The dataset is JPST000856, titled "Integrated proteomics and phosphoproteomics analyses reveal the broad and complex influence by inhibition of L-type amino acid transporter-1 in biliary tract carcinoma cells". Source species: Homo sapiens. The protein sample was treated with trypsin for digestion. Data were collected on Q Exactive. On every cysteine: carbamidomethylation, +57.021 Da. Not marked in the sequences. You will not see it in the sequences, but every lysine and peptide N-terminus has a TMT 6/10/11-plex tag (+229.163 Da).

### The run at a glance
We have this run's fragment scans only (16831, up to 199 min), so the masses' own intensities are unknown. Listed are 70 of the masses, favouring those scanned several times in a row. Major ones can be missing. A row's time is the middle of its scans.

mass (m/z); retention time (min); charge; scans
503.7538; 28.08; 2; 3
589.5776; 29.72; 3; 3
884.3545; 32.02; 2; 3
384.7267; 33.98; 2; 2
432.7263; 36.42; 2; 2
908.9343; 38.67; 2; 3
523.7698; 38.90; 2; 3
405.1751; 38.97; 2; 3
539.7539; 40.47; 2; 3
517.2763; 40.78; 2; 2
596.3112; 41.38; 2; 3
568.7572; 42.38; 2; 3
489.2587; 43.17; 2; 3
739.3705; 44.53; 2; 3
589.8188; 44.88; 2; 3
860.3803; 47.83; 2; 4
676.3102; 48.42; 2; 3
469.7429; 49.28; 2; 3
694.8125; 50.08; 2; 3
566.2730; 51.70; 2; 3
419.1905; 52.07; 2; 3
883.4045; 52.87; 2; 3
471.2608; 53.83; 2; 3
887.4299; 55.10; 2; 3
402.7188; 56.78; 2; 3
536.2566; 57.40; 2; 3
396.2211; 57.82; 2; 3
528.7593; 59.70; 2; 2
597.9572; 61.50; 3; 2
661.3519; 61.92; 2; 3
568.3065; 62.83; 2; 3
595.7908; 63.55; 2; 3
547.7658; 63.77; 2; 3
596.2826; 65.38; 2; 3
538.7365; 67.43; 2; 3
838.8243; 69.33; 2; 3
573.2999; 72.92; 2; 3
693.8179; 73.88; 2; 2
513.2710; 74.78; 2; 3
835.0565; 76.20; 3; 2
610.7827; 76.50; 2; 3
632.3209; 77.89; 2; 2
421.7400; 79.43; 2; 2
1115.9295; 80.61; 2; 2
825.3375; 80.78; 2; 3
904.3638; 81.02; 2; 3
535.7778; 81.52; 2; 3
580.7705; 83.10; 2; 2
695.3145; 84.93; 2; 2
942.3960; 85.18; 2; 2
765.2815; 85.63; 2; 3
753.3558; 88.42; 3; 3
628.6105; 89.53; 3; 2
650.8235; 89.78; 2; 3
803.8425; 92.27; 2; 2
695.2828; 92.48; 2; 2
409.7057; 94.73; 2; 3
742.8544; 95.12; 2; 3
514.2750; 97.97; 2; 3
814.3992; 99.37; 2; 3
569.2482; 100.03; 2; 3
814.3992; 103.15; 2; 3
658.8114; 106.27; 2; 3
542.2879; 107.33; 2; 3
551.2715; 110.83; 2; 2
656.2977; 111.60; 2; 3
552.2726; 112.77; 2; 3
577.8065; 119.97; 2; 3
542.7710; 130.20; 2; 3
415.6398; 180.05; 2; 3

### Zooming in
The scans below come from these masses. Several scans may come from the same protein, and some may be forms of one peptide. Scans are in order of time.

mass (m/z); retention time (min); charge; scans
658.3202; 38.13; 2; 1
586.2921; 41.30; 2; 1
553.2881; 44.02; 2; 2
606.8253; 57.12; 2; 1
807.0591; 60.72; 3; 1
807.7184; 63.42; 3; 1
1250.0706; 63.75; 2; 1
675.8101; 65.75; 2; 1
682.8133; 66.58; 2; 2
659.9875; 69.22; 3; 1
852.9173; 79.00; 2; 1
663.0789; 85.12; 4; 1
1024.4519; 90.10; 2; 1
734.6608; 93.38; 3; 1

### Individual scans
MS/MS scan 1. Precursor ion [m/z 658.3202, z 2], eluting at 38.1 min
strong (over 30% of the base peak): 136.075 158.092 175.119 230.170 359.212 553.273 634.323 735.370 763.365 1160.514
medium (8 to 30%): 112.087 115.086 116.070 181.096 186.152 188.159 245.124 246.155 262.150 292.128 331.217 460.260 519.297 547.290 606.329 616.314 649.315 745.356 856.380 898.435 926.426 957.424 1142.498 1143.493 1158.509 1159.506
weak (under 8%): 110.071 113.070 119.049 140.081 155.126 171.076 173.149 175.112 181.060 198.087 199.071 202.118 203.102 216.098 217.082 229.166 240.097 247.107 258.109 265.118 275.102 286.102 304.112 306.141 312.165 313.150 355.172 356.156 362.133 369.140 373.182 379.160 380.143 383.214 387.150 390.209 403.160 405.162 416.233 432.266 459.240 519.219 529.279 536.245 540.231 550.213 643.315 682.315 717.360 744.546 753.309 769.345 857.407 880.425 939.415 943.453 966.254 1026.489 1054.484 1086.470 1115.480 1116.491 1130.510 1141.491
Peaks accounted for:
y1 +R 175.119
y2 +S 262.150
y3 +Q 390.209
y4 +Y 553.273
y5 +E 682.315
y6 +S 769.345
y7 +S 856.380
y8 +T 957.424
b1 +E 359.212
b2 +T 460.260
b3 +S 547.290
b4 +S 634.323
b5 +E 763.365
b6 +Y 926.426
b7 +Q 1054.484
y1-NH3 158.092
y2-NH3 245.124
y3-NH3 373.182
y4-NH3 536.245
y8-H2O 939.415
b3-H2O 529.279
b4-H2O 616.314
b5-H2O 745.356
a1 331.217
a2 432.266
a3 519.297
a4 606.329
a5 735.370
a6 898.435
a7 1026.489
p-H2O^2 649.315
internal QS-H2O 198.087
internal SE-H2O 199.071
internal QS 216.098
internal SE 217.082
internal SSE-H2O 286.102
internal YQ 292.128
internal SSE 304.112
internal SEY-H2O 362.133
internal YQS 379.160
internal SEY 380.143
internal TSSE 405.162
immonium R-NH3 112.087
immonium Y 136.075
whole tag 230.170
Likeliest peptide: ETSSEYQSR, probability 99%
Protein: Histamine N-methyltransferase (HNMT, P50135)

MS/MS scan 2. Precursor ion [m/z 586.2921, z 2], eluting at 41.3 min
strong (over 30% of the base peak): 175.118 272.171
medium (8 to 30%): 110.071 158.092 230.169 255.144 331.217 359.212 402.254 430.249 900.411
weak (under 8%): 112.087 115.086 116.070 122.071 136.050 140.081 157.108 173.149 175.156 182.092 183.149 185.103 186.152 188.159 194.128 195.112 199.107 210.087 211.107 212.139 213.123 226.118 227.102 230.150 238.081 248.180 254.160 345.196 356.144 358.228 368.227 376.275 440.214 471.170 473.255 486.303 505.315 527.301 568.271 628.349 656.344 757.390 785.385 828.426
Peaks accounted for:
y1 +R 175.118
y2 +P 272.171
b1 +E 359.212
b2 +A 430.249
b3 +P 527.301
b4 +E 656.344
b5 +E 785.385
b6 +D 900.411
y1-H2O 157.108
y1-NH3 158.092
y2-H2O 254.160
y2-NH3 255.144
a1 331.217
a2 402.254
a4 628.349
a5 757.390
internal PE-CO 199.107
internal PE 227.102
internal PEE 356.144
internal PEED 471.170
immonium R-NH3 112.087
whole tag 230.169
Likeliest peptide: EAPEEDPR, probability 99%
Protein: RNA-binding protein 12B (RBM12B, Q8IXT5)

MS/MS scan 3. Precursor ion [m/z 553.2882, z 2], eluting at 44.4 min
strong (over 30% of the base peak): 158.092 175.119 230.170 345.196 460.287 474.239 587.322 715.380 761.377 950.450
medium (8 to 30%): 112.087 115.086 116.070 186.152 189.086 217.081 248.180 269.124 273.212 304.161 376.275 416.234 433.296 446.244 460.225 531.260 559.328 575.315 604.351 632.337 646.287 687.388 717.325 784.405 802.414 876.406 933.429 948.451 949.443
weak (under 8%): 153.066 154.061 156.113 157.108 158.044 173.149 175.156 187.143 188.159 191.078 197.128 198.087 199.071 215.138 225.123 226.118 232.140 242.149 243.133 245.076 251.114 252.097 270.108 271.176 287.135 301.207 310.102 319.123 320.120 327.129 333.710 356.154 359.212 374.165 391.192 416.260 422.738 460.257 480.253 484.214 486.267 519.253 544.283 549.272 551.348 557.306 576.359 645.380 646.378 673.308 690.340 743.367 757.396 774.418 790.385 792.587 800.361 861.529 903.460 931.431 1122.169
Peaks accounted for:
y1 +R 175.119
y2 +E 304.161
y3 +S 391.192
y4 +Q 519.253
y5 +L 632.337
y6 +E 761.377
b1 +D 345.196
b2 +E 474.239
b3 +L 587.322
b4 +Q 715.380
b5 +S 802.414
y1-H2O 157.108
y1-NH3 158.092
y2-NH3 287.135
y3-NH3 374.165
y6-H2O 743.367
b5-H2O 784.405
a2 446.244
a3 559.328
a4 687.388
a5 774.418
p-H2O^2 544.283
internal SE-CO 189.086
internal SE-H2O 199.071
internal EL-CO 215.138
internal SE 217.081
internal EL-H2O 225.123
internal LQ 242.149
internal EL 243.133
immonium R-NH3 112.087
whole tag 230.170
Likeliest peptide: DELQSER, probability 99%
Protein: Structural maintenance of chromosomes protein 3 (SMC3, Q9UQE7)

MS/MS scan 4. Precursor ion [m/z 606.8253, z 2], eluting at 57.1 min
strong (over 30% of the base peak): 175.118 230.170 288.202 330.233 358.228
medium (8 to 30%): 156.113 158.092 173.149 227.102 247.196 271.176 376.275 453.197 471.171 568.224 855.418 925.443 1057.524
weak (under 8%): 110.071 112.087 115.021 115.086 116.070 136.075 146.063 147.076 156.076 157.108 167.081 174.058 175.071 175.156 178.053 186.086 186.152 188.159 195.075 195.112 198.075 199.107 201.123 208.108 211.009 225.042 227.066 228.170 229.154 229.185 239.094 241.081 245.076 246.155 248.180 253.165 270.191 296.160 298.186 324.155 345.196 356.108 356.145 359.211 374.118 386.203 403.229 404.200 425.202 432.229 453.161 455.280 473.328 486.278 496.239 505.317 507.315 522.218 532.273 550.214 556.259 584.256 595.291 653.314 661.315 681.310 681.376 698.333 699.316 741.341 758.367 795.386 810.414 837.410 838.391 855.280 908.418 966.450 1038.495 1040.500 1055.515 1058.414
Peaks accounted for:
y1 +R 175.118
y2 +L 288.202
y3 +D 403.229
y4 +E 532.273
y5 +E 661.315
y6 +P 758.367
y7 +P 855.418
b1 +Q 358.228
b2 +P 455.280
b4 +PE 681.376
b5 +E 810.414
b6 +D 925.443
y1-H2O 157.108
y1-NH3 158.092
y2-H2O 270.191
y2-NH3 271.176
y3-NH3 386.203
y6-NH3 741.341
y7-H2O 837.410
y7-NH3 838.391
b6-NH3 908.418
a1 330.233
internal PP 195.112
internal PE-CO 199.107
internal ED-H2O 227.066
internal PE 227.102
internal ED 245.076
internal PPE 324.155
internal EED-H2O 356.108
internal PEE 356.145
internal EED 374.118
internal PPEE 453.197
internal PEED 471.171
internal PPEED 568.224
internal PEEDL 584.256
internal PPEEDL 681.310
immonium R-NH3 112.087
whole tag 230.170
Likeliest peptide: QPPEEDLR, probability 99%
Protein: RNA-binding protein 12B (RBM12B, Q8IXT5)

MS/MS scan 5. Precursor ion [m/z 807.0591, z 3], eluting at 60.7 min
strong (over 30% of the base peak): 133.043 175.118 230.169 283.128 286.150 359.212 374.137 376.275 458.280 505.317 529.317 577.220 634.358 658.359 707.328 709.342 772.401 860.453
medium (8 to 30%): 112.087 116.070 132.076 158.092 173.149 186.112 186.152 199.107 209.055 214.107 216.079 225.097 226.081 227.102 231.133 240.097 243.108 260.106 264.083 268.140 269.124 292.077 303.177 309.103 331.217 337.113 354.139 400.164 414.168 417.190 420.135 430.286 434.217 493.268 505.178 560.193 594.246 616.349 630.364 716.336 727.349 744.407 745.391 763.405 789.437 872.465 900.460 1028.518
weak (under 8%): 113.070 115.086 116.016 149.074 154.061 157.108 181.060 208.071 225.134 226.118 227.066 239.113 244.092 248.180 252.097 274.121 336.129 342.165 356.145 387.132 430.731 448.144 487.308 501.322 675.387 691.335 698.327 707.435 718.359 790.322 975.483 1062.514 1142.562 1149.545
Peaks accounted for:
y1 +K 376.275
y2 +E 505.317
y3 +E 634.358
y4 +E 763.405
y5 +P 860.453
y5^2 430.731
y6 +D 975.483
y7 +S 1062.514
y8 +S 1149.545
b1 +E 359.212
b2 +V 458.280
b3 +A 529.317
b4 +E 658.359
b5 +N 772.401
b6 +Q 900.460
b7 +Q 1028.518
b8 +N 1142.562
y2-H2O 487.308
y3-H2O 616.349
y4-H2O 745.391
a1 331.217
a2 430.286
a3 501.322
a4 630.364
a5 744.407
a6 872.465
internal PEE 356.145
whole tag 230.169
Likeliest peptide: EVAENQQNQSSDPEEEK, probability 99%
Protein: Band 4.1-like protein 2 (EPB41L2, O43491)

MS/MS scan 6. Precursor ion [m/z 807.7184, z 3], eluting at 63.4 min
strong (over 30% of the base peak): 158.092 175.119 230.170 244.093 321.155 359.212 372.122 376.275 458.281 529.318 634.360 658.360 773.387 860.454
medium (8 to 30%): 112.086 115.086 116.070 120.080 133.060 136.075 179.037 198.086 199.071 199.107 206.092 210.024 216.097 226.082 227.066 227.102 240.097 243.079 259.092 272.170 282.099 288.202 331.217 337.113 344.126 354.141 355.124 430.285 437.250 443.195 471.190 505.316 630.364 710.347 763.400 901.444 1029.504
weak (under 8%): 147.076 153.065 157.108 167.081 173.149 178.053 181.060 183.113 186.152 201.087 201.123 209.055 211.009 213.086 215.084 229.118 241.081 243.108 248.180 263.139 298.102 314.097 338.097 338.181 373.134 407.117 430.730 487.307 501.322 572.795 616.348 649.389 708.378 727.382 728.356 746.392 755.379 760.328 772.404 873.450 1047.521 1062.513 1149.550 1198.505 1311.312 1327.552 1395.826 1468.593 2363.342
Peaks accounted for:
y1 +K 376.275
y2 +E 505.316
y3 +E 634.360
y4 +E 763.400
y5 +P 860.454
y5^2 430.730
y7 +SD 1062.513
y8 +S 1149.550
b1 +E 359.212
b2 +V 458.281
b3 +A 529.318
b4 +E 658.360
b5 +N[+0.9840] 773.387
b6 +Q 901.444
b7 +Q 1029.504
y2-H2O 487.307
y3-H2O 616.348
b5-H2O 755.379
a1 331.217
a2 430.285
a3 501.322
a4 630.364
a6 873.450
internal EN[+0.9840]Q-H2O 355.124
internal EN[+0.9840]Q 373.134
whole tag 230.170
Likeliest peptide: EVAEN[+0.9840]QQNQSSDPEEEK via the M+1 peak, probability 45%; or EVAEN[+0.9840]QQN[+0.9840]QSSDPEEEK, probability 25%; or EVAEN[+0.9840]QQNQ[+0.9840]SSDPEEEK, probability 15%
Protein: Band 4.1-like protein 2 (EPB41L2, O43491)

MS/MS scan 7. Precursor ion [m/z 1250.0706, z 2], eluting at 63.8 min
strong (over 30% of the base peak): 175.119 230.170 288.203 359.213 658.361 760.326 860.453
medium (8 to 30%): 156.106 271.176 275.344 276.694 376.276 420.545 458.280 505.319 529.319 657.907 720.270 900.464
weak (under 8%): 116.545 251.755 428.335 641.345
Relative to scan 5, this peptide measures about 79.97 Da heavier. Recurring here: that scan's b1, b2, b3, b4, b6, y1, y2 and y5.
Peaks accounted for:
y1 +K 376.276
y2 +E 505.319
y5 +PEE 860.453
b1 +E 359.213
b2 +V 458.280
b3 +A 529.319
b4 +E 658.361
b6 +NQ 900.464
whole tag 230.170
Likeliest peptide: EVAENQQNQS[+79.9663]SDPEEEK, probability 50%; or EVAENQQNQSS[+79.9663]DPEEEK, probability 45%
These differ only in where the modification sits.
Protein: Band 4.1-like protein 2 (EPB41L2, O43491)

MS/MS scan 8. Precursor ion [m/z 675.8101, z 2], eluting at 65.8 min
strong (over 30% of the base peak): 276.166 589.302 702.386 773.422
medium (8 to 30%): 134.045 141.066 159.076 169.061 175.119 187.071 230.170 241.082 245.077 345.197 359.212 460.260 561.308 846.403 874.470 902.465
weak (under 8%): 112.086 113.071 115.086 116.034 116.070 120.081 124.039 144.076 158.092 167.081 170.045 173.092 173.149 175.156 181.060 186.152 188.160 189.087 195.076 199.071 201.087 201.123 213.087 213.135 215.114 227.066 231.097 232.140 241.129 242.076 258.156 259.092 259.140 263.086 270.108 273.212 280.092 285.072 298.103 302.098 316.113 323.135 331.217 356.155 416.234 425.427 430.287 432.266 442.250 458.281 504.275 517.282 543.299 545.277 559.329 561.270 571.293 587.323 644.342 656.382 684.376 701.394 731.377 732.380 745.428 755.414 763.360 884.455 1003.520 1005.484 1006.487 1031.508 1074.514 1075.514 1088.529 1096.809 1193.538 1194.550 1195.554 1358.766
Peaks accounted for:
y1 +D 134.045
y2 +E 263.086
b1 +E 359.212
b2 +T 460.260
b3 +E 589.302
b4 +L 702.386
b5 +A 773.422
b6 +E 902.465
b7 +E 1031.508
b8 +G 1088.529
y1-H2O 116.034
y2-H2O 245.077
y3-H2O 302.098
b2-H2O 442.250
b3-H2O 571.293
b4-H2O 684.376
b5-H2O 755.414
b6-H2O 884.455
a1 331.217
a2 432.266
a3 561.308
a5 745.428
a6 874.470
internal EG-CO 159.076
internal EG-H2O 169.061
internal AE-CO 173.092
internal EG 187.071
internal AE 201.087
internal TE-H2O 213.087
internal TE 231.097
internal EE-H2O 241.082
internal EE 259.092
internal EEG-H2O 298.103
internal EEG 316.113
whole tag 230.170
Likeliest peptide: ETELAEEGED, probability 99%
Protein: Band 4.1-like protein 2 (EPB41L2, O43491)
Likely interfering peptide: DLEGSDIDTR (2+, m/z 675.34): y1 175.119, y2 276.166, b2 458.281, y4 504.275, b3 587.323, b4 644.342, b5 731.377, y7 763.360, b6 846.403, y9 1005.484, b8 1074.514

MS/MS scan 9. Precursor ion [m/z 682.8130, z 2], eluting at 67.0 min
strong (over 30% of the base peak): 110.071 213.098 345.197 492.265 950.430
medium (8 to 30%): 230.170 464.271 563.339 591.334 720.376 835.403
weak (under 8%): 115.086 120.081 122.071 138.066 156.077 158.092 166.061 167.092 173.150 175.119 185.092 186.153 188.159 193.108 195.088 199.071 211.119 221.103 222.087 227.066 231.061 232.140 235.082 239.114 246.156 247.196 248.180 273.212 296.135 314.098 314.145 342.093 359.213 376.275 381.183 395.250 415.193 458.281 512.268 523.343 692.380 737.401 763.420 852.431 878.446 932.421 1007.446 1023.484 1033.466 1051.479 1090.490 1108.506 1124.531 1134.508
Peaks accounted for:
y2 +HG 213.098
y3 +T 314.145
y4 +T 415.193
b1 +D 345.197
b2 +F 492.265
b3 +V 591.334
b4 +E 720.376
b5 +D 835.403
b6 +D 950.430
b7 +T 1051.479
y2-H2O 195.088
y3-H2O 296.135
b6-H2O 932.421
b7-H2O 1033.466
b8-H2O 1134.508
a2 464.271
a3 563.339
a4 692.380
a7 1023.484
internal TH-CO 211.119
internal TH-H2O 221.103
internal DD 231.061
internal TH 239.114
immonium H 110.071
immonium F 120.081
whole tag 230.170
Likeliest peptide: DFVEDDTTHG, probability 99%
Protein: Structural maintenance of chromosomes protein 3 (SMC3, Q9UQE7)

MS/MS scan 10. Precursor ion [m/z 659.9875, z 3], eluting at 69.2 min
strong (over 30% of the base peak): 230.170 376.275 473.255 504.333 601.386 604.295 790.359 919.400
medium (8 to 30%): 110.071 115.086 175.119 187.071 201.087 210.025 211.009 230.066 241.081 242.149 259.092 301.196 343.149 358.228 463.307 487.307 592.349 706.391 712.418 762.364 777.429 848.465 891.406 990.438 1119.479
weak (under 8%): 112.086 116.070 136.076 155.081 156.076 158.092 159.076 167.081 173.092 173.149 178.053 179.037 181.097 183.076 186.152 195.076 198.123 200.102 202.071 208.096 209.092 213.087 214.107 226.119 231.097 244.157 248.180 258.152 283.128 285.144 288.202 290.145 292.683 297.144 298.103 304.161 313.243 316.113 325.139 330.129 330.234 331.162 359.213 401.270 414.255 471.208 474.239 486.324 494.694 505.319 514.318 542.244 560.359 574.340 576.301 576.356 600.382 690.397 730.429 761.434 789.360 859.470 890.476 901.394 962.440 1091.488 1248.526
Peaks accounted for:
y1 +K 376.275
y2 +Q 504.333
y3 +P 601.386
y3^2 301.196
y4 +E 730.429
y5 +E 859.470
b1 +Q 358.228
b2 +D 473.255
b3 +M 604.295
b5 +GE 790.359
b6 +E 919.400
b7 +A 990.438
b8 +E 1119.479
b9 +E 1248.526
y2-H2O 486.324
y2-NH3 487.307
y2-NH3^2 244.157
y3-NH3^2 292.683
y4-H2O 712.418
b6-H2O 901.394
a1 330.234
a3 576.301
a5 762.364
a6 891.406
a7 962.440
a8 1091.488
internal GE-CO 159.076
internal EA-CO 173.092
internal EA-H2O 183.076
internal GE 187.071
internal PQ-CO 198.123
internal EA 201.087
internal PQ 226.119
internal EE-CO 231.097
internal EE-H2O 241.081
internal EE 259.092
internal GEE-H2O 298.103
internal GEE 316.113
internal EEA 330.129
whole tag 230.170
Likeliest peptide: QDMGEEAEEEPQK, probability 99%
Protein: Band 4.1-like protein 2 (EPB41L2, O43491)

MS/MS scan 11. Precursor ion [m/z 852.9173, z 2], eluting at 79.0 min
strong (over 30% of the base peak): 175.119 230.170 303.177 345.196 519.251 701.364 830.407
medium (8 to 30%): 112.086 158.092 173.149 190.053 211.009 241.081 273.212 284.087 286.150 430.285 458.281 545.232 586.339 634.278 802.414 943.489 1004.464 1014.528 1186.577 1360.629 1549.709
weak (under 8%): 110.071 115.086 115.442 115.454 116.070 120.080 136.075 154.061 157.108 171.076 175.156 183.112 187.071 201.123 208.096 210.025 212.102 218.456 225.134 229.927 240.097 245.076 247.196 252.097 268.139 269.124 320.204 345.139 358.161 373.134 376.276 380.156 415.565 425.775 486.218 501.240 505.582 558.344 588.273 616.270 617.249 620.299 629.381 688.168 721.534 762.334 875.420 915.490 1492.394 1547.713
Peaks accounted for:
y1 +R 175.119
y2 +Q 303.177
y4 +SE 519.251
y5 +N[+0.9840] 634.278
y7 +AG 762.334
y8 +L 875.420
y9 +E 1004.464
y12 +LQD 1360.629
b1 +D 345.196
b2 +L 458.281
b3 +Q 586.339
b4 +D 701.364
b5 +E 830.407
b6 +L 943.489
b7 +A 1014.528
b9 +GN[+0.9840] 1186.577
y1-H2O 157.108
y1-NH3 158.092
y2-NH3 286.150
y4-H2O 501.240
y5-H2O 616.270
y5-NH3 617.249
a2 430.285
a3 558.344
a5 802.414
a6 915.490
internal DE 245.076
internal SEQ 345.139
internal DEL 358.161
internal QDE 373.134
internal LQDE 486.218
immonium R-NH3 112.086
whole tag 230.170
Likeliest peptide: DLQDELAGN[+0.9840]SEQR, probability 99%
Protein: Structural maintenance of chromosomes protein 3 (SMC3, Q9UQE7)

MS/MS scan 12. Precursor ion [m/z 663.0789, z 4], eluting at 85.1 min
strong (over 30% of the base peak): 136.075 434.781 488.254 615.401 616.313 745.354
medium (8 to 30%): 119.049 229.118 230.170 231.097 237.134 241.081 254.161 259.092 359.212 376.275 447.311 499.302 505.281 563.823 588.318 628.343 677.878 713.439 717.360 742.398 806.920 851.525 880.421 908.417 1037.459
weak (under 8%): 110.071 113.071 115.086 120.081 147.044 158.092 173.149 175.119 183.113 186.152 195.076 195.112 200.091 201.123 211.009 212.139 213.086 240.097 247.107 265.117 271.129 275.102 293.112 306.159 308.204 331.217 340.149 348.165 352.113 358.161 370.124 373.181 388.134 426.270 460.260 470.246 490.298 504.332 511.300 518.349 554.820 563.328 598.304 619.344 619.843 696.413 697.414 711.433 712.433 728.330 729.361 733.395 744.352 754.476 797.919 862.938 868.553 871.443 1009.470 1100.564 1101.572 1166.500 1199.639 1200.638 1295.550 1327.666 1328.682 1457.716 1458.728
Peaks accounted for:
y1 +K 376.275
y2 +A 447.311
y3 +A 518.349
y4 +P 615.401
y4^2 308.204
y6 +PR 868.553
y6^2 434.781
y7^2 +E 499.302
y8^2 +E 563.823
y9^2 +E 628.343
y10^2 +V 677.878
y11^2 +E 742.398
y12^2 +E 806.920
y13^2 +E 871.443
b1 +E 359.212
b2 +E 488.254
b3 +Q 616.313
b4 +E 745.354
b5 +Y 908.417
b6 +E 1037.459
b7 +E 1166.500
b8 +E 1295.550
y5-NH3 754.476
y6-NH3 851.525
y6-NH3^2 426.270
y7-H2O^2 490.298
y8-H2O^2 554.820
y9-H2O^2 619.344
y11-H2O^2 733.395
y12-H2O^2 797.919
b2-H2O 470.246
b3-H2O 598.304
b4-NH3 728.330
a1 331.217
a2 460.260
a3 588.318
a4 717.360
a5 880.421
a6 1009.470
internal EV-CO 201.123
internal EV 229.118
internal EE-CO 231.097
internal EE-H2O 241.081
internal PR 254.161
internal EE 259.092
internal EY-CO 265.117
internal EY-H2O 275.102
internal EY 293.112
internal EEV-H2O 340.149
internal EEV 358.161
internal EEE-H2O 370.124
internal EEE 388.134
immonium Y 136.075
whole tag 230.170
y9-H2O^2 iso1 619.843
Likeliest peptide: EEQEYEEEVEEEPRPAAK, probability 99%
Protein: Band 4.1-like protein 2 (EPB41L2, O43491)

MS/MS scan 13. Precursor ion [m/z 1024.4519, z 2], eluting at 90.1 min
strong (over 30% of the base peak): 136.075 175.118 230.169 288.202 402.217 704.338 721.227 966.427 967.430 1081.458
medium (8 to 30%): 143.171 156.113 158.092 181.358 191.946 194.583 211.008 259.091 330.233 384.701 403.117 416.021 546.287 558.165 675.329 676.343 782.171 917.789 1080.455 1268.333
Peaks accounted for:
y1 +R 175.118
y2 +I 288.202
y4 +EE 546.287
y5 +E 675.329
y7 +YE 967.430
b2 +GD 402.217
b5 +TSN 704.338
b7 +FD 966.427
b8 +D 1081.458
y1-NH3 158.092
a5 676.343
internal EE 259.091
immonium Y 136.075
whole tag 230.169
Likeliest peptide: GDTSNFDDYEEEEIR, probability 99%
Protein: cAMP-dependent protein kinase catalytic subunit alpha (PRKACA, P17612)

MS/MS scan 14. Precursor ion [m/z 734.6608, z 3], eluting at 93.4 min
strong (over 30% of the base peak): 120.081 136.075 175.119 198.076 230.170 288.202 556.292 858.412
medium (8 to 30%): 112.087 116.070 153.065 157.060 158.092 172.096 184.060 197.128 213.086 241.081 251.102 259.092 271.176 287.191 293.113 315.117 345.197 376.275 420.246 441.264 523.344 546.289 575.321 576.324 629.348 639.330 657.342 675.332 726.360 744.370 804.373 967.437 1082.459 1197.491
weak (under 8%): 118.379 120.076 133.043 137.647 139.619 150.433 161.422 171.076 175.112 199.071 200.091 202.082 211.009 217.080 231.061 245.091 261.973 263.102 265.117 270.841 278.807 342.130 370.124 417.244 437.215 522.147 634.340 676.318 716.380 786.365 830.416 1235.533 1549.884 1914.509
Against scan 13, the neutral mass is about 154.07 Da heavier. The peaks in common include scan 13's y1, y2, y4, y5 and y7. Moved by the same mass: scan 13's b2 to 556.292 (b4 here), b5 to 858.412 (b7 here), b8 to 1235.533 (b10 here).
Peaks accounted for:
y1 +R 175.119
y2 +I 288.202
y3 +E 417.244
y4 +E 546.289
y5 +E 675.332
y6 +E 804.373
y7 +Y 967.437
y8 +D 1082.459
y9 +D 1197.491
b1 +G 287.191
b3 +PG 441.264
b4 +D 556.292
b5 +T 657.342
b6 +S 744.370
b7 +N 858.412
b10 +FDD 1235.533
y1-NH3 158.092
y2-NH3 271.176
y6-H2O 786.365
b5-H2O 639.330
b6-H2O 726.360
a5 629.348
a6 716.380
a7 830.416
internal DT-H2O 199.071
internal SN 202.082
internal DT 217.080
internal DD 231.061
internal EE-H2O 241.081
internal EE 259.092
internal FD 263.102
internal YE-CO 265.117
internal YE 293.113
immonium R-NH3 112.087
immonium F 120.081
immonium Y 136.075
whole tag 230.170
Likeliest peptide: GPGDTSNFDDYEEEEIR, probability 99%
Protein: cAMP-dependent protein kinase catalytic subunit alpha (PRKACA, P17612)

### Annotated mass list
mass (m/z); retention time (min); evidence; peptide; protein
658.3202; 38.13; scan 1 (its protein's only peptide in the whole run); ETSSEYQSR; HNMT (rests on one peptide)
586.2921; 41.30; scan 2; EAPEEDPR; RBM12B
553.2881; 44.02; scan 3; DELQSER; SMC3
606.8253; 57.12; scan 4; QPPEEDLR; RBM12B
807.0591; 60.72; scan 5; EVAENQQNQSSDPEEEK; EPB41L2
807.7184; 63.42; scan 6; EVAEN[+0.9840]QQNQSSDPEEEK via the M+1 peak (modification uncertain); EPB41L2
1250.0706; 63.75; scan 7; EVAENQQNQS[+79.9663]SDPEEEK (site uncertain); EPB41L2
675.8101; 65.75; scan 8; ETELAEEGED; EPB41L2
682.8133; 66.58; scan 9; DFVEDDTTHG; SMC3
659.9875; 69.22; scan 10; QDMGEEAEEEPQK; EPB41L2
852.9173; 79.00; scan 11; DLQDELAGN[+0.9840]SEQR; SMC3
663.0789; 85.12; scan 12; EEQEYEEEVEEEPRPAAK; EPB41L2
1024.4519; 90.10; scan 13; GDTSNFDDYEEEEIR; PRKACA
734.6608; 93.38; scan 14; GPGDTSNFDDYEEEEIR; PRKACA

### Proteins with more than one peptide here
- Scans 2 and 4: 2 peptides of RNA-binding protein 12B (RBM12B, Q8IXT5). These scans cover residues 653-660 and 853-860 of its 1001 residues.
- Scans 3, 9 and 11: 3 peptides of Structural maintenance of chromosomes protein 3 (SMC3, Q9UQE7). These scans cover residues 311-323, 463-469 and 1208-1217 of its 1217 residues.
- Scans 5, 6, 7, 8, 10 and 12: 4 peptides of Band 4.1-like protein 2 (EPB41L2, O43491). These scans cover residues 29-45, 769-786, 836-848 and 996-1005 of its 1005 residues.
- Scans 13 and 14: 2 peptides of cAMP-dependent protein kinase catalytic subunit alpha (PRKACA, P17612). These scans cover residues 321-337 of its 351 residues.